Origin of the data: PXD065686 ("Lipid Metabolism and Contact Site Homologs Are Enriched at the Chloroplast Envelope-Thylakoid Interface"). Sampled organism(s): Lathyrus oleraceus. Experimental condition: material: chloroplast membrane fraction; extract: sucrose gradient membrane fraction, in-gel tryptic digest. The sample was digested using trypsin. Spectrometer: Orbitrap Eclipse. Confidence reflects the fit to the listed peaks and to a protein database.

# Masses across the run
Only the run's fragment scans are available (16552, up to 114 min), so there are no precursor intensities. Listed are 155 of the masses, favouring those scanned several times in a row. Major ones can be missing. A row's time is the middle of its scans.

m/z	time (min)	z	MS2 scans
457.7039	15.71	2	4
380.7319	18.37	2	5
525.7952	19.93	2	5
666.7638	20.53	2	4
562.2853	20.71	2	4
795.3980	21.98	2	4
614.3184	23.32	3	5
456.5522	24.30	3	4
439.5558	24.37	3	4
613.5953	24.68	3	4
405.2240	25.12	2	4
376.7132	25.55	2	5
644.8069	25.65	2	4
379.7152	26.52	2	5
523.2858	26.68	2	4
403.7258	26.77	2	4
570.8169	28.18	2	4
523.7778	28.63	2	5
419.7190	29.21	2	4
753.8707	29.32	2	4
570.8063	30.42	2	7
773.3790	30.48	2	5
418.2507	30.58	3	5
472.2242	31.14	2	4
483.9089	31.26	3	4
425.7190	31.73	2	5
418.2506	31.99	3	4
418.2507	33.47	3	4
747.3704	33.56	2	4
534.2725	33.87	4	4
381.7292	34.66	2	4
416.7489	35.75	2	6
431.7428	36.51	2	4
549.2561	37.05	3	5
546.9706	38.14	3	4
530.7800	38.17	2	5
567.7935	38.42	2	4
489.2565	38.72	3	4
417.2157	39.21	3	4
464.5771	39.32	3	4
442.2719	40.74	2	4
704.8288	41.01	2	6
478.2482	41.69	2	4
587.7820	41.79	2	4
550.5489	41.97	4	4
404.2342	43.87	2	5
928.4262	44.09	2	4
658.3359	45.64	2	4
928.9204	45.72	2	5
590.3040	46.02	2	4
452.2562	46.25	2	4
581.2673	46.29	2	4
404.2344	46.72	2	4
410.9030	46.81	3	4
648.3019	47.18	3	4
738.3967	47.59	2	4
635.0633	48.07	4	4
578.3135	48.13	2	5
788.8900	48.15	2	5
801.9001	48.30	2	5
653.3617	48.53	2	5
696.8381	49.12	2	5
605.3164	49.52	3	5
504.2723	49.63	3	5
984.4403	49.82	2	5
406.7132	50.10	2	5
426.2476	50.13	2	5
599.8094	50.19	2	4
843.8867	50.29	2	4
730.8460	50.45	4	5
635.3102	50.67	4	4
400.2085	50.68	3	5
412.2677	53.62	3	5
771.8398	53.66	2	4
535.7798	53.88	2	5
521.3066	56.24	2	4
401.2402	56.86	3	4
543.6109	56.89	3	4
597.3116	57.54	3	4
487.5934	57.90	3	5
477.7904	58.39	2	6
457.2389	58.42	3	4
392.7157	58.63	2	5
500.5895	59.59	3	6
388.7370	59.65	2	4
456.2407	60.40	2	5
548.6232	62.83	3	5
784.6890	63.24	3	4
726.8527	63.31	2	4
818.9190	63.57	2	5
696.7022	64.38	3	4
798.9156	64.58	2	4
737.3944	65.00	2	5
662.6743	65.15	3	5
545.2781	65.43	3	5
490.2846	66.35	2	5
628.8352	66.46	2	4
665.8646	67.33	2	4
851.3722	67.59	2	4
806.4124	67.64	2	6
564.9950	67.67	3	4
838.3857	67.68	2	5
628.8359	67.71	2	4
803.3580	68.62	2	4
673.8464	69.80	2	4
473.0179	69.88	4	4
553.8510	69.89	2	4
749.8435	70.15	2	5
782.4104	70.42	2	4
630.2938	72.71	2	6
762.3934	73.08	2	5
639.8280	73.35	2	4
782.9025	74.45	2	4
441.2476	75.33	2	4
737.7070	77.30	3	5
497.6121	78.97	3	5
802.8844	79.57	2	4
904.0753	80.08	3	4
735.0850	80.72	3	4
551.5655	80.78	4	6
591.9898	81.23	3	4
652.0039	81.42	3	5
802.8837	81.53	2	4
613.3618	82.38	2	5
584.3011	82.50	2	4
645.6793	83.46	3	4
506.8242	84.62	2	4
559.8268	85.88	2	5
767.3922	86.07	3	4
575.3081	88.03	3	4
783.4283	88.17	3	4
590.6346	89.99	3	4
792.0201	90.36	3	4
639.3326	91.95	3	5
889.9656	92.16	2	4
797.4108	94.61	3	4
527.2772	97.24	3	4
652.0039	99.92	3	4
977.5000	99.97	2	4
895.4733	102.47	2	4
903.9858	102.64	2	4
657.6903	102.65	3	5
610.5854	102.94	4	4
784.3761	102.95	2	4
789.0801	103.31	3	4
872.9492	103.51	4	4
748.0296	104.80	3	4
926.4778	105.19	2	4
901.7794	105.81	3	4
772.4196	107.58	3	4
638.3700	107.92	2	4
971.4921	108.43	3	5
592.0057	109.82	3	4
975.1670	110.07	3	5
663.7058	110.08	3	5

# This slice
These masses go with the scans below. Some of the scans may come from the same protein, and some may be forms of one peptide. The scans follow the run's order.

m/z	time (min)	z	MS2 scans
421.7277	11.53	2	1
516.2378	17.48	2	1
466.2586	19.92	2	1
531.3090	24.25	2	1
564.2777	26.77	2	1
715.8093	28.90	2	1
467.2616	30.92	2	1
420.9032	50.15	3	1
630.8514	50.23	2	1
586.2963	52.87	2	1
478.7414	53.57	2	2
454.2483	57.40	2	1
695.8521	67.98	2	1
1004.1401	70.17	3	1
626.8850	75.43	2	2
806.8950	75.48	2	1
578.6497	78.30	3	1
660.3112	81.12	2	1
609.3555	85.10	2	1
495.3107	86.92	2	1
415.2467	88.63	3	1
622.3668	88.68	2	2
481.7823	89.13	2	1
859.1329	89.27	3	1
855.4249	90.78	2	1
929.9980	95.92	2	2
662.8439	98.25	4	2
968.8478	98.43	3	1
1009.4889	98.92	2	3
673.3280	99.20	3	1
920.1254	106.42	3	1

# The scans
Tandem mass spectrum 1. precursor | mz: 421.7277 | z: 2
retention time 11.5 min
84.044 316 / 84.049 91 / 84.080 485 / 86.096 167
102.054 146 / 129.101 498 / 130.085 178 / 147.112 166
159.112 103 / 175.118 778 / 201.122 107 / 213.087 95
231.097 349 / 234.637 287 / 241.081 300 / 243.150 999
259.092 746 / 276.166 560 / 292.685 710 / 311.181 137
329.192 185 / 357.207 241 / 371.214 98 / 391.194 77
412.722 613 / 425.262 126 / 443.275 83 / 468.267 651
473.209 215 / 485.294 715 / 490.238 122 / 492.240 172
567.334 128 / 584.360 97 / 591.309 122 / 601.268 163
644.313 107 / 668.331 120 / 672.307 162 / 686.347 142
What each peak is: immonium E-H2O = 84.04, a1 = 102.05, y1 = 175.12, a2 = 231.10, y4-NH3(2+) = 234.64, b2-H2O = 241.08, y4(2+) = 243.15, b2 = 259.09, y5(2+) = 292.69, PGR internal = 311.18, y6(2+) = 357.21, y3-NH3 = 371.21, prec-H2O(2+) = 412.72, y4-NH3 = 468.27, y4 = 485.29, y5-NH3 = 567.33, y5 = 584.36, b6 = 668.33
Plausible peptides:
  EEVPGRR (0.60)
Source protein: Vacuolar proton pump subunit B (KIW84_066255, A0A9D4WFA1), if the peptide is right

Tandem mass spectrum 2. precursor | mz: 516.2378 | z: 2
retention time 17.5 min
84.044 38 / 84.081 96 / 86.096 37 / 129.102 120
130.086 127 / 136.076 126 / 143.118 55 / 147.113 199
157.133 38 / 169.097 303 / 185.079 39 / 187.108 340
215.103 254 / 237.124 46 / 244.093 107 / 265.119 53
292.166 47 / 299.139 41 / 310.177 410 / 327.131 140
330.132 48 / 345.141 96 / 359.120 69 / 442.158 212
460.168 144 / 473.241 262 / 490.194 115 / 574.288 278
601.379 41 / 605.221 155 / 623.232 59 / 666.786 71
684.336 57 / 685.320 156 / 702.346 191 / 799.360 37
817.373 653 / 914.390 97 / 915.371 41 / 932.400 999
What each peak is: immonium Q-NH3 = 84.04, immonium K-NH3 = 84.08, y1-H2O = 129.10, y1-NH3 = 130.09, immonium Y = 136.08, y1 = 147.11, a2 = 187.11, b2 = 215.10, TY-CO internal = 237.12, DQ internal = 244.09, TY internal = 265.12, y2-H2O = 292.17, y2 = 310.18, DQT-H2O internal = 327.13, b3 = 330.13, DQT internal = 345.14, DDQ internal = 359.12, DDQT internal = 460.17, y3 = 473.24, y4 = 574.29, y5-H2O = 684.34, y5-NH3 = 685.32, y5 = 702.35, y6-H2O = 799.36, y6 = 817.37, y7-H2O = 914.39, y7-NH3 = 915.37, y7 = 932.40
Plausible peptides:
  VDDQTYYK (0.99)
Source protein: PsbP domain-containing protein 6 (KIW84_032724, A0A9D4XYQ7)

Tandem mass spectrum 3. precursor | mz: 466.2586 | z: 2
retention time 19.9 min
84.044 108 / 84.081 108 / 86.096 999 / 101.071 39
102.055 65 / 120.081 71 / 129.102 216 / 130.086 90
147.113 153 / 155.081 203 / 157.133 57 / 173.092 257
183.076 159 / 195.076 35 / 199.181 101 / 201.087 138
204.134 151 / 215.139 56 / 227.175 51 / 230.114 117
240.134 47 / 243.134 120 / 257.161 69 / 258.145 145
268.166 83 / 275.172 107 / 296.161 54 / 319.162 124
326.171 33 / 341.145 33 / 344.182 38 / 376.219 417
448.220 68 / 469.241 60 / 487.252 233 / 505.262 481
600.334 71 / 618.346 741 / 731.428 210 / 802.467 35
What each peak is: immonium E-H2O = 84.04, immonium K-NH3 = 84.08, immonium L/I = 86.10, immonium Q = 101.07, a1 = 102.06, y1-H2O = 129.10, y1-NH3 = 130.09, y1 = 147.11, a2 = 173.09, b2-H2O = 183.08, IL-CO internal = 199.18, b2 = 201.09, LE-CO internal = 215.14, IL internal = 227.18, TQ internal = 230.11, LE internal = 243.13, y2-H2O = 257.16, y2-NH3 = 258.15, y2 = 275.17, b3-H2O = 296.16, LET-H2O internal = 326.17, LET internal = 344.18, y3 = 376.22, y4-H2O = 487.25, y4 = 505.26, y5-H2O = 600.33, y5 = 618.35, y6 = 731.43, y7 = 802.47
Plausible peptides:
  EAILETQK (0.99)
Source protein: Thylakoid lumenal 17.9 kDa protein, chloroplastic (KIW84_051717, A0A9D5AB14)

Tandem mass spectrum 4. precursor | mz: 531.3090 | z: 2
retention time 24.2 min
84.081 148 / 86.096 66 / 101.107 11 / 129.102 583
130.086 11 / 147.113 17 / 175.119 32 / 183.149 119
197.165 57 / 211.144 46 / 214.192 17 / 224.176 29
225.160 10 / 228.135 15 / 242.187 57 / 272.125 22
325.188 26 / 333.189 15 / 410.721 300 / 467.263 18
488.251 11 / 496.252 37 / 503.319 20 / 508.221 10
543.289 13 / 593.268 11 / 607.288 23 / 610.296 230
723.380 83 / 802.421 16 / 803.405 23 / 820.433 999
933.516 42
What each peak is: immonium K-NH3 = 84.08, immonium L/I = 86.10, a1 = 101.11, y1 = 175.12, IP-CO internal = 183.15, IP internal = 211.14, a2 = 214.19, b2-H2O = 224.18, b2-NH3 = 225.16, IN internal = 228.14, b2 = 242.19, PIN internal = 325.19, y3 = 333.19, y7(2+) = 410.72, y8(2+) = 467.26, PINY internal = 488.25, y4 = 496.25, y5-NH3 = 593.27, y5 = 610.30, y6 = 723.38, y7-H2O = 802.42, y7-NH3 = 803.41, y7 = 820.43, y8 = 933.52
Plausible peptides:
  KIPINYASR (0.99)
Source protein: Preprotein translocase subunit SECY, chloroplastic (SECY, Q9XQU4)

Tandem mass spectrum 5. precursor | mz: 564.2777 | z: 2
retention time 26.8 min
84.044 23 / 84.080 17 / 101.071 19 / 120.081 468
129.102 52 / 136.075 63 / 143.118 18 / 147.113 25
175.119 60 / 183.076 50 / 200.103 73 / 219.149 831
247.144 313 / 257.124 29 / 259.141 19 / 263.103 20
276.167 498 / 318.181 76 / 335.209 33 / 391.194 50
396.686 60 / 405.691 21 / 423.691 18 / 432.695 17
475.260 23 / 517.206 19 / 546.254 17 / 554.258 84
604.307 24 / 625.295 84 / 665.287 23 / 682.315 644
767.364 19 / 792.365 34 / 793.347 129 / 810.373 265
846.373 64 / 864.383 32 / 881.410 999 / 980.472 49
What each peak is: immonium Q-NH3 = 84.04, immonium Q = 101.07, immonium F = 120.08, immonium Y = 136.08, y1 = 175.12, AQ internal = 200.10, a2 = 219.15, b2 = 247.14, AQG internal = 257.12, y2-NH3 = 259.14, y2 = 276.17, b3 = 318.18, y3 = 391.19, y7-H2O(2+) = 396.69, y7(2+) = 405.69, y8-NH3(2+) = 432.70, y4 = 554.26, y5 = 625.30, y6-NH3 = 665.29, y6 = 682.32, y7-H2O = 792.37, y7-NH3 = 793.35, y7 = 810.37, y8-NH3 = 864.38, y8 = 881.41, y9 = 980.47
Plausible peptides:
  FVAQGAYDTR (0.99)
Source protein: Vacuolar proton pump subunit B (KIW84_066255, A0A9D4WFA1)

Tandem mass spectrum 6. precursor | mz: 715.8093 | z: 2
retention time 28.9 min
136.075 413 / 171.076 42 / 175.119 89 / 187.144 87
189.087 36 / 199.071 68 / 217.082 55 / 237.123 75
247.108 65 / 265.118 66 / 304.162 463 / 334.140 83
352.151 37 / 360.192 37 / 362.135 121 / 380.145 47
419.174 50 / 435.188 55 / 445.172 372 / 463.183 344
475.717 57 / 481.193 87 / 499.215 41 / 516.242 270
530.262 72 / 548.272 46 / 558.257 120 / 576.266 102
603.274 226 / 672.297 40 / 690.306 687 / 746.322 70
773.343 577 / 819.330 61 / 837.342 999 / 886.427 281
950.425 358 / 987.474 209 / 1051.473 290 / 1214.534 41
What each peak is: immonium Y = 136.08, y1 = 175.12, a2 = 189.09, b2-H2O = 199.07, b2 = 217.08, YT-CO internal = 237.12, YT-H2O internal = 247.11, YT internal = 265.12, y2 = 304.16, a3 = 352.15, b3-H2O = 362.14, b3 = 380.15, y7(2+) = 419.17, IM[Oxidation]SS internal = 435.19, b4-H2O = 463.18, y8(2+) = 475.72, b4 = 481.19, y4-NH3 = 499.22, y4 = 516.24, b5-H2O = 576.27, y5 = 603.27, y6-H2O = 672.30, y6 = 690.31, y7-CH4SO = 773.34, y7-H2O = 819.33, y7 = 837.34, y8-CH4SO = 886.43, y8 = 950.43, y9-CH4SO = 987.47, y9 = 1051.47, y10 = 1214.53
Plausible peptides:
  ESYTIM[Oxidation]SSPDER (0.99)
Source protein: NAD(P)H-quinone oxidoreductase subunit U, chloroplastic (KIW84_053025, A0A9D4WP75)

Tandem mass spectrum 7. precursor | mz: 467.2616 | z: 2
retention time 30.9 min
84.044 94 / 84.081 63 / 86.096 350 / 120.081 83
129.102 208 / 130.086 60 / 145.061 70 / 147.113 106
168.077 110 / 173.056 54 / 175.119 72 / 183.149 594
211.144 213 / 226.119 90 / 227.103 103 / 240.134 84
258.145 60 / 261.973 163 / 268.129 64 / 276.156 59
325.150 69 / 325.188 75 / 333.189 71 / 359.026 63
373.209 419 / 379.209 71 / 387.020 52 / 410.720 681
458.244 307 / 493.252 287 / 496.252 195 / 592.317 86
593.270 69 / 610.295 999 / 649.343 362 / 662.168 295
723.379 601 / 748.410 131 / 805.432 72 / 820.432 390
Against scan 4, the neutral mass is about 128.09 Da lighter. The peaks in common include that scan's y1, y3, y4, y5, y6, y7 and y7(2+).
What each peak is: immonium L/I = 86.10, y1 = 175.12, a2 = 183.15, b2 = 211.14, PIN internal = 325.19, y3 = 333.19, y7(2+) = 410.72, y4 = 496.25, y5-NH3 = 593.27, y5 = 610.30, y6 = 723.38, y7 = 820.43
Plausible peptides:
  IPINYASR (0.99)
Source protein: Preprotein translocase subunit SECY, chloroplastic (SECY, Q9XQU4)

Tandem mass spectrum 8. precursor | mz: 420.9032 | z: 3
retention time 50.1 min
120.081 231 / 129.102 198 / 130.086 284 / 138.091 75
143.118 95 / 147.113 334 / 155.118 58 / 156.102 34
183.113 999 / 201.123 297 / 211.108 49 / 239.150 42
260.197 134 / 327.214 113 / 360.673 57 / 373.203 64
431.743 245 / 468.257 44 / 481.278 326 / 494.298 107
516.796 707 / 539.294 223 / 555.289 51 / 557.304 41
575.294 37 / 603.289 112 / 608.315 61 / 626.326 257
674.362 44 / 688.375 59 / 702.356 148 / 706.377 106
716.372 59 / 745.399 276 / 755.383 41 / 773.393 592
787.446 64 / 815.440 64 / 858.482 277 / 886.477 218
What each peak is: immonium F = 120.08, y1-H2O = 129.10, y1-NH3 = 130.09, y1 = 147.11, a2 = 201.12, b2-H2O = 211.11, y2 = 260.20, AVR internal = 327.21, y7(2+) = 431.74, VRPD internal = 468.26, y8(2+) = 481.28, y4 = 494.30, y9(2+) = 516.80, y6 = 706.38
Plausible peptides:
  EVAVRPDSFIK (0.99)
Source protein: Iron-sulfur cluster biosynthesis family protein (KIW84_035019, A0A9D4Y1R8)

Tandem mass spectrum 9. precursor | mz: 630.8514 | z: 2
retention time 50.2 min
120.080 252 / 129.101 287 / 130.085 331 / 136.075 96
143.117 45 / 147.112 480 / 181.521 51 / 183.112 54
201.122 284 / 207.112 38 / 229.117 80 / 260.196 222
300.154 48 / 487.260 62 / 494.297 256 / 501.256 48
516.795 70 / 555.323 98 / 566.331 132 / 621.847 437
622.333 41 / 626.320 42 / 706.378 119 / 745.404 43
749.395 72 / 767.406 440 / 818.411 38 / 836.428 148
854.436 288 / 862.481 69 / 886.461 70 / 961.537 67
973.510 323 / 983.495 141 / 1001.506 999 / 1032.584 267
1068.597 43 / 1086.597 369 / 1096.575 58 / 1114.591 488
The same neutral mass as scan 8, at another charge and at about the same time. The peaks in common include that scan's y1, y2, y4, y6 and y9(2+).
What each peak is: immonium F = 120.08, y1-H2O = 129.10, y1-NH3 = 130.09, y1 = 147.11, a2 = 201.12, b2 = 229.12, y2 = 260.20, b3 = 300.15, y4 = 494.30, b9(2+) = 501.26, y9(2+) = 516.80, b5 = 555.32, y10(2+) = 566.33, prec-H2O(2+) = 621.85, prec-NH3(2+) = 622.33, y6 = 706.38, b7-H2O = 749.40, b7 = 767.41, b8-H2O = 836.43, b8 = 854.44, y7 = 862.48, y8 = 961.54, a9 = 973.51, b9-H2O = 983.50, b9 = 1001.51, y9 = 1032.58, a10 = 1086.60, b10-H2O = 1096.58, b10 = 1114.59
Plausible peptides:
  EVAVRPDSFIK (0.99)
Source protein: Iron-sulfur cluster biosynthesis family protein (KIW84_035019, A0A9D4Y1R8)

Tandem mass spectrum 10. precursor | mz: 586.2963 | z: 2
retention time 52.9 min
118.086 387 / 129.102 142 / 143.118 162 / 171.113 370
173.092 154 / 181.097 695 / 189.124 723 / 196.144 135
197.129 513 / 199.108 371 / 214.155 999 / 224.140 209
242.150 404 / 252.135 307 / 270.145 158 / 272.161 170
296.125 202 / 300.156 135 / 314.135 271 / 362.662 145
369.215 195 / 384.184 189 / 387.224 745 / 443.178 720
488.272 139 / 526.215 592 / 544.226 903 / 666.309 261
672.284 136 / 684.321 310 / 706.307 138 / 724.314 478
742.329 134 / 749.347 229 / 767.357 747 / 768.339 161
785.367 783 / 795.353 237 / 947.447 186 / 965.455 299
What each peak is: y1 = 118.09, y2-H2O = 171.11, TA internal = 173.09, TP-H2O internal = 181.10, y2 = 189.12, TP internal = 199.11, a2 = 214.16, b2-H2O = 224.14, b2 = 242.15, PTA-H2O internal = 252.14, PTA internal = 270.15, y3-H2O = 272.16, PSE-H2O internal = 296.13, TPT internal = 300.16, PSE internal = 314.14, y4-H2O = 369.22, y4 = 387.22, PSEE internal = 443.18, y5 = 488.27, PSEET internal = 544.23, b6-H2O = 666.31, b6 = 684.32, b7-H2O = 767.36, b7-NH3 = 768.34, b7 = 785.37, b9-H2O = 965.46
Plausible peptides:
  QLPSEETPTAV (0.99)
Source protein: ATP-dependent Clp protease proteolytic subunit (KIW84_033205, A0A9D5AZM9)

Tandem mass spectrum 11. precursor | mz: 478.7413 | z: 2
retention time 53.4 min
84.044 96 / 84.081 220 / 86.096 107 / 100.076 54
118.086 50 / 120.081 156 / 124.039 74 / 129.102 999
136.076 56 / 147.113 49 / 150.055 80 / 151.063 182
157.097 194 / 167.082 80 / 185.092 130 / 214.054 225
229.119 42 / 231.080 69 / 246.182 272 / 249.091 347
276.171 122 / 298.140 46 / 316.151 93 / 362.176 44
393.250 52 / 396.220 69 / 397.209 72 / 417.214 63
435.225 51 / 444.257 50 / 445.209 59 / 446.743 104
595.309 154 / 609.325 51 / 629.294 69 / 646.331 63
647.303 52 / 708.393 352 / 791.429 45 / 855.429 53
What each peak is: immonium K-NH3 = 84.08, immonium L/I = 86.10, y1-H2O = 100.08, y1 = 118.09, immonium F = 120.08, b2-CH4SO = 185.09, b2-H2O = 231.08, y2 = 246.18, b2 = 249.09, LDS-H2O internal = 298.14, LDS internal = 316.15, b3 = 362.18, y3 = 393.25, prec-CH4SO(2+) = 446.74, y5 = 595.31, b6-CH4SO = 647.30, y6 = 708.39, y7-CH4SO = 791.43, y7 = 855.43
Plausible peptides:
  TM[Oxidation]LDSFKV (0.99)
Source protein: PsbP domain-containing protein 6 (KIW84_032724, A0A9D4XYQ7)

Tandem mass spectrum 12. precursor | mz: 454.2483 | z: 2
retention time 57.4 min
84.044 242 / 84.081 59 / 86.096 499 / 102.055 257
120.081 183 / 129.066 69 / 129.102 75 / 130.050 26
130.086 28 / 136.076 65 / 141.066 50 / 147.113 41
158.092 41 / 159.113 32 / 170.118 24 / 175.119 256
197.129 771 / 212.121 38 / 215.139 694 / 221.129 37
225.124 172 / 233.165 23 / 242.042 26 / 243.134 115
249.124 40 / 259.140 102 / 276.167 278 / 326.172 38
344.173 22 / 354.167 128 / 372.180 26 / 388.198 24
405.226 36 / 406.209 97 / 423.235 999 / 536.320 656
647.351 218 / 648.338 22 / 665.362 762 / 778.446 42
What each peak is: immonium E-H2O = 84.04, immonium L/I = 86.10, a1 = 102.06, immonium F = 120.08, y1-NH3 = 158.09, y1 = 175.12, a2 = 215.14, FT-CO internal = 221.13, b2-H2O = 225.12, b2 = 243.13, FT internal = 249.12, y2-NH3 = 259.14, y2 = 276.17, b3-H2O = 354.17, b3 = 372.18, y3-H2O = 405.23, y3-NH3 = 406.21, y3 = 423.24, y4 = 536.32, y5-H2O = 647.35, y5-NH3 = 648.34, y5 = 665.36, y6 = 778.45
Plausible peptides:
  ELEIFTR (0.99)
Source protein: CTPxI (KIW84_031560, A0A9D4XQU6)

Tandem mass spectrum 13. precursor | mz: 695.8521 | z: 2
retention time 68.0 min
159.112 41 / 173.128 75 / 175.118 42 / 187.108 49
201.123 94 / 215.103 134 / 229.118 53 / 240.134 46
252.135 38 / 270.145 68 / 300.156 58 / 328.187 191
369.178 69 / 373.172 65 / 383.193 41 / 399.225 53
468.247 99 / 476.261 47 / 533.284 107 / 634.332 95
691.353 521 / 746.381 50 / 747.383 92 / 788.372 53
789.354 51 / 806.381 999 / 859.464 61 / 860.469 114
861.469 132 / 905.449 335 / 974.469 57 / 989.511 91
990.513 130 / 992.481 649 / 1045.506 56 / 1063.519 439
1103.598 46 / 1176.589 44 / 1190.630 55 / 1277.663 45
What each peak is: none
Plausible peptides: none found

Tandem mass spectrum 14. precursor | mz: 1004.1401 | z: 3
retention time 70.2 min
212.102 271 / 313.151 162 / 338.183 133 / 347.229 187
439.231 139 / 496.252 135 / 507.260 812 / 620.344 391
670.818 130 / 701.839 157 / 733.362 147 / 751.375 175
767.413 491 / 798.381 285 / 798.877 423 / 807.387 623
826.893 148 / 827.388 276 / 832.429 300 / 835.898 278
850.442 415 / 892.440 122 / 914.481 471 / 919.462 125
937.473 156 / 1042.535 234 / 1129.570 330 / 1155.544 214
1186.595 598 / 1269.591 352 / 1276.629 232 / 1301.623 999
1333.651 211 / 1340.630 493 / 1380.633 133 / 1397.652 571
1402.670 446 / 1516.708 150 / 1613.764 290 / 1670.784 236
What each peak is: none
Plausible peptides: no reliable match

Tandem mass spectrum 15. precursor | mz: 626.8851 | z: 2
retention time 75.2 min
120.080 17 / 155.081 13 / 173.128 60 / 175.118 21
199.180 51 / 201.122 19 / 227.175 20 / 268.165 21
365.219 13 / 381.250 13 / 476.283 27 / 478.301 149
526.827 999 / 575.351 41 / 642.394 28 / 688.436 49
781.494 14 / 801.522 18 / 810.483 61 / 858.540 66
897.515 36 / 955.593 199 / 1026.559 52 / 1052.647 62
What each peak is: PG internal = 155.08, a2 = 173.13, y1 = 175.12, LL-CO internal = 199.18, b2 = 201.12, LL internal = 227.18, PGL internal = 268.17, LPPG internal = 365.22, PGLL internal = 381.25, y4 = 476.28, y9(2+) = 478.30, y10(2+) = 526.83, y5 = 575.35, y6 = 688.44, y7 = 801.52, y8 = 858.54, y9 = 955.59, y10 = 1052.65
Plausible peptides:
  SLPPGLLVTTVR (0.99)
Source protein: GST C-terminal domain-containing protein (KIW84_061748, A0A9D4W6N9)

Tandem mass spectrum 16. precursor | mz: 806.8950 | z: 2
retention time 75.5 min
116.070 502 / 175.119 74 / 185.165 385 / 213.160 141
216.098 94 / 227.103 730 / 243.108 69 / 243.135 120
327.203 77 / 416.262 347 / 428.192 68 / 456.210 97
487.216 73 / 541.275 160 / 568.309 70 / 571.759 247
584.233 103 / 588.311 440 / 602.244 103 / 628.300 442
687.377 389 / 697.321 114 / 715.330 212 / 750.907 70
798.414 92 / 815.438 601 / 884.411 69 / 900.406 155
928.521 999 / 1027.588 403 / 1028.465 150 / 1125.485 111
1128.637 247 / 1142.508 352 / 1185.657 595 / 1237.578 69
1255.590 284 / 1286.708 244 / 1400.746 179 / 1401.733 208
What each peak is: y1 = 116.07, y2-H2O = 227.10, GQQN internal = 428.19, b5 = 487.22, b6-H2O = 584.23, b6 = 602.24, b7-H2O = 697.32, b7 = 715.33, b9 = 900.41, b10 = 1028.47, b11-NH3 = 1125.49, b11 = 1142.51, b12-H2O = 1237.58, b12 = 1255.59
Plausible peptides:
  VGSQDDLGQQNLLEP (0.99)
Source protein: K(+) efflux antiporter 3 (KIW84_072687, A0A9D4VLY1)

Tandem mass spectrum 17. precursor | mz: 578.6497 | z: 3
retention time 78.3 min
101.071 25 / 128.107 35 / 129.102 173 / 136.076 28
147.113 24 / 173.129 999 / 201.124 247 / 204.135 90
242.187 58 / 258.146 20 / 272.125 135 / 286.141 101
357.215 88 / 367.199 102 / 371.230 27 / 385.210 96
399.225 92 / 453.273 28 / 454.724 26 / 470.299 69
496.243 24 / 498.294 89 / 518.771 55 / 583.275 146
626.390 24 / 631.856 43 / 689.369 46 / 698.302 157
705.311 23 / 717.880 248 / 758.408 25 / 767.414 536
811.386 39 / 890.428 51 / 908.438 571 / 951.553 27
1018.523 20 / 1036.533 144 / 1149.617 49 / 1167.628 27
What each peak is: none
Plausible peptides: unknown

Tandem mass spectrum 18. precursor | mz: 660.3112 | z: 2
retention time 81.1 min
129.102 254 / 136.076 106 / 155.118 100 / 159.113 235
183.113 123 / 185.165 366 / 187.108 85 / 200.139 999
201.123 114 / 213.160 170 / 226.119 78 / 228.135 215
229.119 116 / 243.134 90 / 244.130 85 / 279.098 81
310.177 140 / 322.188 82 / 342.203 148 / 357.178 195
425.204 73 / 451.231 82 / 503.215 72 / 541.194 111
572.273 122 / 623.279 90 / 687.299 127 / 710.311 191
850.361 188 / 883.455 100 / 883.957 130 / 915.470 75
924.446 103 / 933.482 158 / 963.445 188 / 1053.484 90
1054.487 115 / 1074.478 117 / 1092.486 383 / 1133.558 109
What each peak is: immonium Y = 136.08, a2 = 200.14, b2 = 228.14, IE internal = 243.13, DK internal = 244.13, YD internal = 279.10, y2 = 310.18, b3 = 357.18, y3 = 425.20, YDFD internal = 541.19, y4 = 572.27, y5 = 687.30, y6 = 850.36, y7 = 963.45, y8-H2O = 1074.48, y8 = 1092.49
Plausible peptides:
  NIELYDFDKY (0.99)
Source protein: Preprotein translocase subunit SECY, chloroplastic (SECY, Q9XQU4)
Probably mixed in: IVEVLLEKETLSGDEFR, 3+, precursor 659.69. Ions: b2 = 213.16, y2 = 322.19, b3 = 342.20, y3 = 451.23, y5 = 623.28, y6 = 710.31, y8 = 924.45, y9 = 1053.48

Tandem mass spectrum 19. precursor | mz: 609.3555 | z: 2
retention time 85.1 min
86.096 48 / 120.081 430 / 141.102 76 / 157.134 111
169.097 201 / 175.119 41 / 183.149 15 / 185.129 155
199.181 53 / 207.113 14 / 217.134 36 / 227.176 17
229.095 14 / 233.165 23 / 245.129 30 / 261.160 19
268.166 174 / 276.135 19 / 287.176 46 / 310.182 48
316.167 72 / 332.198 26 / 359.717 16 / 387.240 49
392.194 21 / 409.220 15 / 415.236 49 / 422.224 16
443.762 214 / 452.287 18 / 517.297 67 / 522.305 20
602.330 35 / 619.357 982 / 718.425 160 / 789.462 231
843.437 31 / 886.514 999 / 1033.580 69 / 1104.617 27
What each peak is: immonium L/I = 86.10, immonium F = 120.08, PA-CO internal = 141.10, a2 = 157.13, PA internal = 169.10, y1 = 175.12, b2 = 185.13, FP-CO internal = 217.13, FP internal = 245.13, PAV internal = 268.17, y5(2+) = 310.18, AFP internal = 316.17, b3 = 332.20, y6(2+) = 359.72, y3-NH3 = 392.19, y3 = 409.22, FPAV internal = 415.24, y8(2+) = 443.76, y9(2+) = 517.30, y4 = 522.31, y5-NH3 = 602.33, y5 = 619.36, y6 = 718.43, y7 = 789.46, y8 = 886.51, y9 = 1033.58, y10 = 1104.62
Plausible peptides:
  LAFPAVPIYAR (0.99)
Source protein: K(+) efflux antiporter 3 (KIW84_072687, A0A9D4VLY1)

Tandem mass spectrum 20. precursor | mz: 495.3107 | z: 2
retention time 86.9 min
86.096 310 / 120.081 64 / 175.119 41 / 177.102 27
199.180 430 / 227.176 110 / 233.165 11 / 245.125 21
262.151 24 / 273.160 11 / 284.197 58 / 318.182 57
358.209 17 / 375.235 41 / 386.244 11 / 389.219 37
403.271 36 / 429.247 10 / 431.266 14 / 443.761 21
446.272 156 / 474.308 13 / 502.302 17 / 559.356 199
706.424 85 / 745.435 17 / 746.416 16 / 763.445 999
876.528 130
What each peak is: immonium L/I = 86.10, immonium F = 120.08, y1 = 175.12, a2 = 199.18, b2 = 227.18, y2-NH3 = 245.13, y2 = 262.15, b3 = 284.20, LGF internal = 318.18, y3-NH3 = 358.21, y3 = 375.24, GFLA internal = 389.22, a4 = 403.27, y4-NH3 = 429.25, b4 = 431.27, y4 = 446.27, y5 = 559.36, y6 = 706.42, y7-H2O = 745.44, y7-NH3 = 746.42, y7 = 763.45, y8 = 876.53
Plausible peptides:
  LLGFLALSR (0.99)
Source protein: Preprotein translocase subunit SECY, chloroplastic (SECY, Q9XQU4)

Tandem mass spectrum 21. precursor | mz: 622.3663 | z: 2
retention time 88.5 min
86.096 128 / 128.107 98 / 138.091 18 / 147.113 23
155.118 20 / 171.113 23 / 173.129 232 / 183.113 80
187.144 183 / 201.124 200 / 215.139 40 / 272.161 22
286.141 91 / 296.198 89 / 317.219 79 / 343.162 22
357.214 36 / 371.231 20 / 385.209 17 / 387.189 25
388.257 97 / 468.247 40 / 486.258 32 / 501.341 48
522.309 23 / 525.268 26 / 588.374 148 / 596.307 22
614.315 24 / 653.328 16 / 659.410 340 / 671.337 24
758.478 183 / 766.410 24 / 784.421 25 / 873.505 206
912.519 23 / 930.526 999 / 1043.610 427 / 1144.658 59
What each peak is: immonium L/I = 86.10, y1 = 147.11, IG internal = 171.11, a2 = 173.13, b2-H2O = 183.11, TI-CO internal = 187.14, b2 = 201.12, TI internal = 215.14, TIG internal = 272.16, IGD internal = 286.14, b3-H2O = 296.20, y3 = 317.22, GDVA internal = 343.16, b4 = 371.23, IGDV internal = 385.21, TIGD internal = 387.19, y4 = 388.26, b5-H2O = 468.25, b5 = 486.26, y5 = 501.34, y11(2+) = 522.31, y6 = 588.37, y7 = 659.41, y8 = 758.48, y9 = 873.51, y10-H2O = 912.52, y10 = 930.53, y11 = 1043.61, y12 = 1144.66
Plausible peptides:
  VTIGDVASLAGLK (0.99)
Source protein: Iron-sulfur cluster biosynthesis family protein (KIW84_035019, A0A9D4Y1R8)

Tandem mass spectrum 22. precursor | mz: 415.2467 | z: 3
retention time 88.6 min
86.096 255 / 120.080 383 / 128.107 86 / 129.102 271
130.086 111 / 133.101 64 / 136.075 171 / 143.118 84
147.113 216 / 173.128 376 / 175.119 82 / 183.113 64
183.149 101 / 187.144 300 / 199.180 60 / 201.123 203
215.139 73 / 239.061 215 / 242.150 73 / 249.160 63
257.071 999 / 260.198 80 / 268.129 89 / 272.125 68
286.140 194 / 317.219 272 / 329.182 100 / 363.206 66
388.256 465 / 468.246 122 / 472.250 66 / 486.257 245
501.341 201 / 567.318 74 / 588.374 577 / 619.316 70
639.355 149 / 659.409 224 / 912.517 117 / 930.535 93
Same neutral mass as scan 21, at another charge and at about the same time. Recurring here: scan 21's b5, y1, y3, y4, y5, y6, y7 and y10.
What each peak is: immonium L/I = 86.10, y1-H2O = 129.10, y1-NH3 = 130.09, y1 = 147.11, a2 = 173.13, b2-H2O = 183.11, TI-CO internal = 187.14, b2 = 201.12, TI internal = 215.14, LAG internal = 242.15, y2 = 260.20, GDV internal = 272.13, IGD internal = 286.14, y3 = 317.22, SLAG internal = 329.18, y4 = 388.26, b5-H2O = 468.25, b5 = 486.26, y5 = 501.34, b6-H2O = 567.32, y6 = 588.37, y7 = 659.41, y10-H2O = 912.52, y10 = 930.54
Plausible peptides:
  VTIGDVASLAGLK (0.99)
Source protein: Iron-sulfur cluster biosynthesis family protein (KIW84_035019, A0A9D4Y1R8)

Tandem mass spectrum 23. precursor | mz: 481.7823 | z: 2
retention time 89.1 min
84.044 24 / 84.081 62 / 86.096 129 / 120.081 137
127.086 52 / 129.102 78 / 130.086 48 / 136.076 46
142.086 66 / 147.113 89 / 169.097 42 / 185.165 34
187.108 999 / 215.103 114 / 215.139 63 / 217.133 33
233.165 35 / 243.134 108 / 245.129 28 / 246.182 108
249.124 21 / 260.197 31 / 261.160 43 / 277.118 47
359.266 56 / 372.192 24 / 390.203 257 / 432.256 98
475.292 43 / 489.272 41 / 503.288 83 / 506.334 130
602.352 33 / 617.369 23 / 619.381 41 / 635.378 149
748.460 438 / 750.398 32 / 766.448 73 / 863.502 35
What each peak is: immonium E-H2O = 84.04, immonium K-NH3 = 84.08, immonium L/I = 86.10, immonium F = 120.08, y1-H2O = 129.10, y1-NH3 = 130.09, y1 = 147.11, a2 = 187.11, b2 = 215.10, LE-CO internal = 215.14, FL-CO internal = 233.17, LE internal = 243.13, y2 = 246.18, EF-CO internal = 249.12, FL internal = 261.16, EF internal = 277.12, y3 = 359.27, LEF-H2O internal = 372.19, LEF internal = 390.20, VLEF internal = 489.27, LEFL internal = 503.29, y4 = 506.33, y5-H2O = 617.37, y5 = 635.38, y6 = 748.46
Plausible peptides:
  DVLEFLVK (0.99)
Source protein: Thylakoid lumenal 17.9 kDa protein, chloroplastic (KIW84_051717, A0A9D5AB14)

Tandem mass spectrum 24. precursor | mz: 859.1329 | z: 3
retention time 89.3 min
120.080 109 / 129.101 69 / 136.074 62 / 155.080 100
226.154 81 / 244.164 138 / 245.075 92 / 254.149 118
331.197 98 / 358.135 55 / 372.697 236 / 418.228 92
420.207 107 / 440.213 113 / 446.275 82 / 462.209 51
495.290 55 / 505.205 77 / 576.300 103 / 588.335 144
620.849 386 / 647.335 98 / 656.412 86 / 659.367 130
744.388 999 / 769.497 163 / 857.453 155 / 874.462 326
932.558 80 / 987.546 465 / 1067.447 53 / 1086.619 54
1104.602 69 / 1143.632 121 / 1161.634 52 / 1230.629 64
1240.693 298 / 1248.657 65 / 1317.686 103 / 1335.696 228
What each peak is: immonium F = 120.08, y1-H2O = 129.10, immonium Y = 136.07, PG internal = 155.08, y2-H2O = 226.15, y2 = 244.16, PGV internal = 254.15, y3 = 331.20, y4 = 418.23, b4 = 446.28, b9(2+) = 495.29, y6 = 588.34, y13(2+) = 620.85, b6 = 656.41, y7 = 659.37, b7 = 769.50, y9 = 874.46, b8 = 932.56, y10 = 987.55, y11 = 1086.62, b10 = 1104.60, y12 = 1143.63, b11 = 1161.63, y13 = 1240.69, b12 = 1248.66, b13-H2O = 1317.69, b13 = 1335.70
Plausible peptides:
  KLGFPIIYGDGSSPGVLQSAGISSPK (0.99)
Source protein: K(+) efflux antiporter 3 (KIW84_072687, A0A9D4VLY1)

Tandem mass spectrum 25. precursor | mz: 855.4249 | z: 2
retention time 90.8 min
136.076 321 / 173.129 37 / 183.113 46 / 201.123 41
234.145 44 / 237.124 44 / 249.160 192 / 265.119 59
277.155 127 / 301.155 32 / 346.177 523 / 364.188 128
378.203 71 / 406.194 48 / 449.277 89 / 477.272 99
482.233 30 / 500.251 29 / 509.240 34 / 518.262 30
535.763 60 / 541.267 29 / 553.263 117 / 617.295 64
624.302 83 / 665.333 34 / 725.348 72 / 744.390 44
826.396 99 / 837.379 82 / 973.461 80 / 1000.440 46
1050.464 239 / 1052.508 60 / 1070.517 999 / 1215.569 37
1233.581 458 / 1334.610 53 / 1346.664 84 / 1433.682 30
What each peak is: immonium Y = 136.08, a2 = 173.13, b2-H2O = 183.11, b2 = 201.12, y2 = 234.15, TY-CO internal = 237.12, YI-CO internal = 249.16, TY internal = 265.12, YI internal = 277.16, b3-H2O = 346.18, b3 = 364.19, TYI internal = 378.20, y4 = 406.19, a4 = 449.28, b4 = 477.27, YPFT internal = 509.24, PFTTA internal = 518.26, y10(2+) = 535.76, TYIY internal = 541.27, y5 = 553.26, y11(2+) = 617.30, y6 = 624.30, PFTTAF internal = 665.33, y7 = 725.35, y8 = 826.40, y9 = 973.46, y10-H2O = 1052.51, y10 = 1070.52, y11-H2O = 1215.57, y11 = 1233.58, y12 = 1346.66
Plausible peptides:
  VTYIYPFTTAFGDSK (0.99)
Source protein: Thylakoid lumenal 17.9 kDa protein, chloroplastic (KIW84_051717, A0A9D5AB14)

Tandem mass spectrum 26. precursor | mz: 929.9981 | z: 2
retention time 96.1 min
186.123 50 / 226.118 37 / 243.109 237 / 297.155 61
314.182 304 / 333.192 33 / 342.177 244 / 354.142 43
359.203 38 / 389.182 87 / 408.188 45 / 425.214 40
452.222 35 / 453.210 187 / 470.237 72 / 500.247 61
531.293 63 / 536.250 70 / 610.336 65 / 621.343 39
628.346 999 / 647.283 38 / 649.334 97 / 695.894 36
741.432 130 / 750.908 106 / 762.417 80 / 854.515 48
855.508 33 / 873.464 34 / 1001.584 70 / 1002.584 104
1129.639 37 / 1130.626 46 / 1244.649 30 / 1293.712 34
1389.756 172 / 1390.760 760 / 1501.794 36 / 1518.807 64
What each peak is: QP internal = 226.12, b3 = 243.11, a4 = 314.18, y2 = 333.19, b4 = 342.18, QPY internal = 389.18, b5-H2O = 452.22, b5-NH3 = 453.21, b5 = 470.24, y4 = 531.29, PYQF internal = 536.25, y5-H2O = 610.34, y5 = 628.35, PYQFI internal = 649.33, y6 = 741.43, PYQFIL internal = 762.42, y7 = 854.52, y8 = 1001.58, y9 = 1129.64, y11 = 1389.76
Plausible peptides:
  AGNVQPYQFILPPTWK (0.99)
Source protein: PsbP domain-containing protein 6 (KIW84_032724, A0A9D4XYQ7)

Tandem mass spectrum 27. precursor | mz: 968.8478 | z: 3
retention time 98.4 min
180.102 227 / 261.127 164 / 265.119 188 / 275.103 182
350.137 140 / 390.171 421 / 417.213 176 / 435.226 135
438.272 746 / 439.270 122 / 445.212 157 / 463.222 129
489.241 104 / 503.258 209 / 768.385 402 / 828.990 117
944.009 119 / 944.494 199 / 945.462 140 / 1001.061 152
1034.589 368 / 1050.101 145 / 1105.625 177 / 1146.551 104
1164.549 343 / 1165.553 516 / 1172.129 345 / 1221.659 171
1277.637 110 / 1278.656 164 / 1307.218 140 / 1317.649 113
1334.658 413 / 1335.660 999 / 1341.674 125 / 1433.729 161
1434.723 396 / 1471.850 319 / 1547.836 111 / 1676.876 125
What each peak is: a2 = 265.12, b2-H2O = 275.10, b3 = 350.14, a4 = 435.23, y4 = 438.27, b4-H2O = 445.21, b4 = 463.22, y17(2+) = 828.99, y19(2+) = 944.01, y10 = 1034.59, y21(2+) = 1050.10, y11 = 1105.63, y23(2+) = 1172.13, y24(2+) = 1221.66, y15 = 1471.85
Plausible peptides:
  EYGLVDEVIDDGKPGLVAPIVDATPPPK (0.90)
Source protein: ATP-dependent Clp protease proteolytic subunit (KIW84_033205, A0A9D5AZM9)

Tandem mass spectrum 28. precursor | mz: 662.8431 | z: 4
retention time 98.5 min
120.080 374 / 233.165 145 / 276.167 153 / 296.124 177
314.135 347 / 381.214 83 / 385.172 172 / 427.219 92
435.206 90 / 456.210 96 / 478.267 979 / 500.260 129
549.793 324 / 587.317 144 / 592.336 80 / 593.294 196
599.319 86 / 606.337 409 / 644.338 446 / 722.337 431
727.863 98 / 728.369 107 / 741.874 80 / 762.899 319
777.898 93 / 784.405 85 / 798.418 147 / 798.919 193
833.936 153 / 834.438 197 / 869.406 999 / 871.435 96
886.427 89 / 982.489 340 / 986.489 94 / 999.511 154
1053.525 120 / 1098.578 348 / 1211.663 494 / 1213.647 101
What each peak is: immonium F = 120.08, PTD-H2O internal = 296.12, PTD internal = 314.14, y3 = 381.21, PTDA internal = 385.17, LPTD internal = 427.22, y7(2+) = 435.21, PTDAA internal = 456.21, y4 = 478.27, b8(2+) = 500.26, b9(2+) = 549.79, y5 = 593.29, b10(2+) = 606.34, y6 = 722.34, b13(2+) = 762.90, b14(2+) = 798.42, b14(2+) isotope = 798.92, b15(2+) = 833.94, b15(2+) isotope = 834.44, y7 = 869.41, b7 = 886.43, y8 = 982.49, b8 = 999.51, y9 = 1053.53, b9 = 1098.58, b10 = 1211.66
Plausible peptides:
  EKRDEDLLVLPTDAALFEDPSFK (0.99)
Source protein: L-ascorbate peroxidase (KIW84_052616, A0A9D4WQH1)

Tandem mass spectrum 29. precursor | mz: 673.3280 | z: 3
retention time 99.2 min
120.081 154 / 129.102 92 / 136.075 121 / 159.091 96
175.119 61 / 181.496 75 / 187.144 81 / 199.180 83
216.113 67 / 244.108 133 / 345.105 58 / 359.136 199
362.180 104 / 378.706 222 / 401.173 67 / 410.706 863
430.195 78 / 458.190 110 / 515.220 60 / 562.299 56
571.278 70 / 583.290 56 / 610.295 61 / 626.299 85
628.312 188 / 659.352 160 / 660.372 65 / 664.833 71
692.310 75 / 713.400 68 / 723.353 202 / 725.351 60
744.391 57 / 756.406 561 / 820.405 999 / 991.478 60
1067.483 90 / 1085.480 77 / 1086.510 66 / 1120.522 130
What each peak is: immonium F = 120.08, y1-H2O = 129.10, immonium W = 159.09, a2 = 216.11, b2 = 244.11, GDDG internal = 345.11, b3 = 359.14, y7(2+) = 362.18, y8-CH4SO(2+) = 378.71, y8(2+) = 410.71, y6-CH4SO = 562.30, b6-H2O = 610.30, y6 = 626.30, b6 = 628.31, y7-CH4SO = 659.35, y7 = 723.35, y8-CH4SO = 756.41, y8 = 820.41, b11-H2O = 1067.48
Plausible peptides:
  GWDVGILGDDGIPPM[Oxidation]FAGGK (0.90)
Source protein: peptidylprolyl isomerase (KIW84_072207, A0A9D4VMD4)

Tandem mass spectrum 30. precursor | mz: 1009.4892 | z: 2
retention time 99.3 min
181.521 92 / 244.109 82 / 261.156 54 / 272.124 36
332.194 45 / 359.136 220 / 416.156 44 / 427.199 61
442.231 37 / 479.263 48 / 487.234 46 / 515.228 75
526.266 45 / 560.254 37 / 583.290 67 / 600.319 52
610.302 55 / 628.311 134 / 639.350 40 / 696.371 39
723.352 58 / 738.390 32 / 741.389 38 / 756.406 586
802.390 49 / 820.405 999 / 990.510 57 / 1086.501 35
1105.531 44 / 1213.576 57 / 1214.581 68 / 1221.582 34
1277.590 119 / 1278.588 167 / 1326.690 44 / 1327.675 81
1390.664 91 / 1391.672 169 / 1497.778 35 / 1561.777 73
The same neutral mass as scan 29, in a different charge state and at about the same time. The peaks in common include scan 29's b2, b3, b6, y7 and y8.
What each peak is: b2 = 244.11, y3 = 261.16, DVG internal = 272.12, y4 = 332.19, b3 = 359.14, y5 = 479.26, a5 = 487.23, b5 = 515.23, PPM[Oxidation]FA internal = 560.25, a6 = 600.32, b6-H2O = 610.30, b6 = 628.31, y7 = 723.35, b7 = 741.39, y8-CH4SO = 756.41, y8 = 820.41, y10 = 990.51, y11 = 1105.53, y13 = 1277.59, y13 isotope = 1278.59, y14 = 1390.66
Plausible peptides:
  GWDVGILGDDGIPPM[Oxidation]FAGGK (0.99)
Source protein: peptidylprolyl isomerase (KIW84_072207, A0A9D4VMD4)

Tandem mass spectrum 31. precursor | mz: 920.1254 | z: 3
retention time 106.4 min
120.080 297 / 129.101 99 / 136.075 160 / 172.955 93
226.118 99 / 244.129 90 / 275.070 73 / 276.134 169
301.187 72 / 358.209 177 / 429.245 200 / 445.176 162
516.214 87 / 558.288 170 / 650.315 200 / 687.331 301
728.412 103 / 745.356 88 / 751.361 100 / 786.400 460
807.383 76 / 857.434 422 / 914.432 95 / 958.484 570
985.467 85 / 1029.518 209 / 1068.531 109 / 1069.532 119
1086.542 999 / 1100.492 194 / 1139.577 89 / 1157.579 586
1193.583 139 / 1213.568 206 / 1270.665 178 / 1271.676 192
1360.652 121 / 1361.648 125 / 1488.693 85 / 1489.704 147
What each peak is: immonium F = 120.08, y1-H2O = 129.10, immonium Y = 136.08, b2-H2O = 226.12, b2 = 244.13, FQ internal = 276.13, y3 = 301.19, y4 = 358.21, y5 = 429.25, y6 = 558.29, b6 = 650.32, y7 = 687.33, b7 = 751.36, y8 = 786.40, y9 = 857.43, b8 = 914.43, y10 = 958.48, b9 = 985.47, y11 = 1029.52, y12-H2O = 1068.53, y12-H2O isotope = 1069.53, y12 = 1086.54, b10 = 1100.49, y13-H2O = 1139.58, y13 = 1157.58, b11 = 1213.57, y14 = 1270.67, y14 isotope = 1271.68, b12 = 1360.65, b12 isotope = 1361.65, b13 = 1488.69, b13 isotope = 1489.70
Plausible peptides:
  DKYSGVTYADLFQLAGATAVEEAGGPK (0.99)
Source protein: L-ascorbate peroxidase (KIW84_052616, A0A9D4WQH1)

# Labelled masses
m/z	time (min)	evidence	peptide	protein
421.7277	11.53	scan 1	EEVPGRR (uncertain)	Vacuolar proton pump subunit B (A0A9D4WFA1), if the peptide is right
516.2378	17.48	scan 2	VDDQTYYK	PsbP domain-containing protein 6 (A0A9D4XYQ7)
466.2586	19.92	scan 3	EAILETQK	Thylakoid lumenal 17.9 kDa protein, chloroplastic (A0A9D5AB14)
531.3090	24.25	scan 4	KIPINYASR	SECY
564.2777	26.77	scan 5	FVAQGAYDTR	Vacuolar proton pump subunit B (A0A9D4WFA1)
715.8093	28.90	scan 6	ESYTIM[Oxidation]SSPDER	NAD(P)H-quinone oxidoreductase subunit U, chloroplastic (A0A9D4WP75)
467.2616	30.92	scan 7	IPINYASR	SECY
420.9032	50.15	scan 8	EVAVRPDSFIK	Iron-sulfur cluster biosynthesis family protein (A0A9D4Y1R8)
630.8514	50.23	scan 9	EVAVRPDSFIK	Iron-sulfur cluster biosynthesis family protein (A0A9D4Y1R8)
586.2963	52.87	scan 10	QLPSEETPTAV	ATP-dependent Clp protease proteolytic subunit (A0A9D5AZM9)
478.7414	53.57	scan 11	TM[Oxidation]LDSFKV	PsbP domain-containing protein 6 (A0A9D4XYQ7)
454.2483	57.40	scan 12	ELEIFTR	CTPxI (A0A9D4XQU6)
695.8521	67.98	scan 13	unknown	-
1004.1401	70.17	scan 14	unknown	-
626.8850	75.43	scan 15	SLPPGLLVTTVR	GST C-terminal domain-containing protein (A0A9D4W6N9)
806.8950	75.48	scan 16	VGSQDDLGQQNLLEP	K(+) efflux antiporter 3 (A0A9D4VLY1)
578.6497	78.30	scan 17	unknown	-
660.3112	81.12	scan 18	NIELYDFDKY	SECY
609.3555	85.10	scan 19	LAFPAVPIYAR	K(+) efflux antiporter 3 (A0A9D4VLY1)
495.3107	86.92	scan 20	LLGFLALSR	SECY
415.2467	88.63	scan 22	VTIGDVASLAGLK	Iron-sulfur cluster biosynthesis family protein (A0A9D4Y1R8)
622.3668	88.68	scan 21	VTIGDVASLAGLK	Iron-sulfur cluster biosynthesis family protein (A0A9D4Y1R8)
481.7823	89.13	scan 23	DVLEFLVK	Thylakoid lumenal 17.9 kDa protein, chloroplastic (A0A9D5AB14)
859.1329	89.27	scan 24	KLGFPIIYGDGSSPGVLQSAGISSPK	K(+) efflux antiporter 3 (A0A9D4VLY1)
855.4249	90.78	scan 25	VTYIYPFTTAFGDSK	Thylakoid lumenal 17.9 kDa protein, chloroplastic (A0A9D5AB14)
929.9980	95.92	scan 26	AGNVQPYQFILPPTWK	PsbP domain-containing protein 6 (A0A9D4XYQ7)
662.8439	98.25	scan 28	EKRDEDLLVLPTDAALFEDPSFK	L-ascorbate peroxidase (A0A9D4WQH1)
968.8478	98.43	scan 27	EYGLVDEVIDDGKPGLVAPIVDATPPPK	ATP-dependent Clp protease proteolytic subunit (A0A9D5AZM9)
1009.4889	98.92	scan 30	GWDVGILGDDGIPPM[Oxidation]FAGGK	peptidylprolyl isomerase (A0A9D4VMD4)
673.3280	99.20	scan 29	GWDVGILGDDGIPPM[Oxidation]FAGGK	peptidylprolyl isomerase (A0A9D4VMD4)
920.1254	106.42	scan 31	DKYSGVTYADLFQLAGATAVEEAGGPK	L-ascorbate peroxidase (A0A9D4WQH1)

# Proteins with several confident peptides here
- Scans 2, 11 and 26: 3 peptides of PsbP domain-containing protein 6 (KIW84_032724, A0A9D4XYQ7). These scans cover residues 102-117, 204-211 and 257-264 of its 264 residues.
- Scans 3, 23 and 25: 3 peptides of Thylakoid lumenal 17.9 kDa protein, chloroplastic (KIW84_051717, A0A9D5AB14). These scans cover residues 125-132, 159-166 and 179-193 of its 217 residues.
- Scans 4, 7, 18 and 20: 4 peptides of Preprotein translocase subunit SECY, chloroplastic (SECY, Q9XQU4). These scans cover residues 123-131, 332-340 and 518-527 of its 527 residues.
- Scans 8, 9, 21 and 22: 2 peptides of Iron-sulfur cluster biosynthesis family protein (KIW84_035019, A0A9D4Y1R8). These scans cover residues 89-101 and 397-407 of its 512 residues.
- Scans 10 and 27: 2 peptides of ATP-dependent Clp protease proteolytic subunit (KIW84_033205, A0A9D5AZM9). These scans cover residues 241-268 and 286-296 of its 296 residues.
- Scans 16, 19 and 24: 3 peptides of K(+) efflux antiporter 3 (KIW84_072687, A0A9D4VLY1). These scans cover residues 573-598, 619-629 and 780-794 of its 794 residues.
- Scans 28 and 31: 2 peptides of L-ascorbate peroxidase (KIW84_052616, A0A9D4WQH1). These scans cover residues 181-207 and 311-333 of its 442 residues.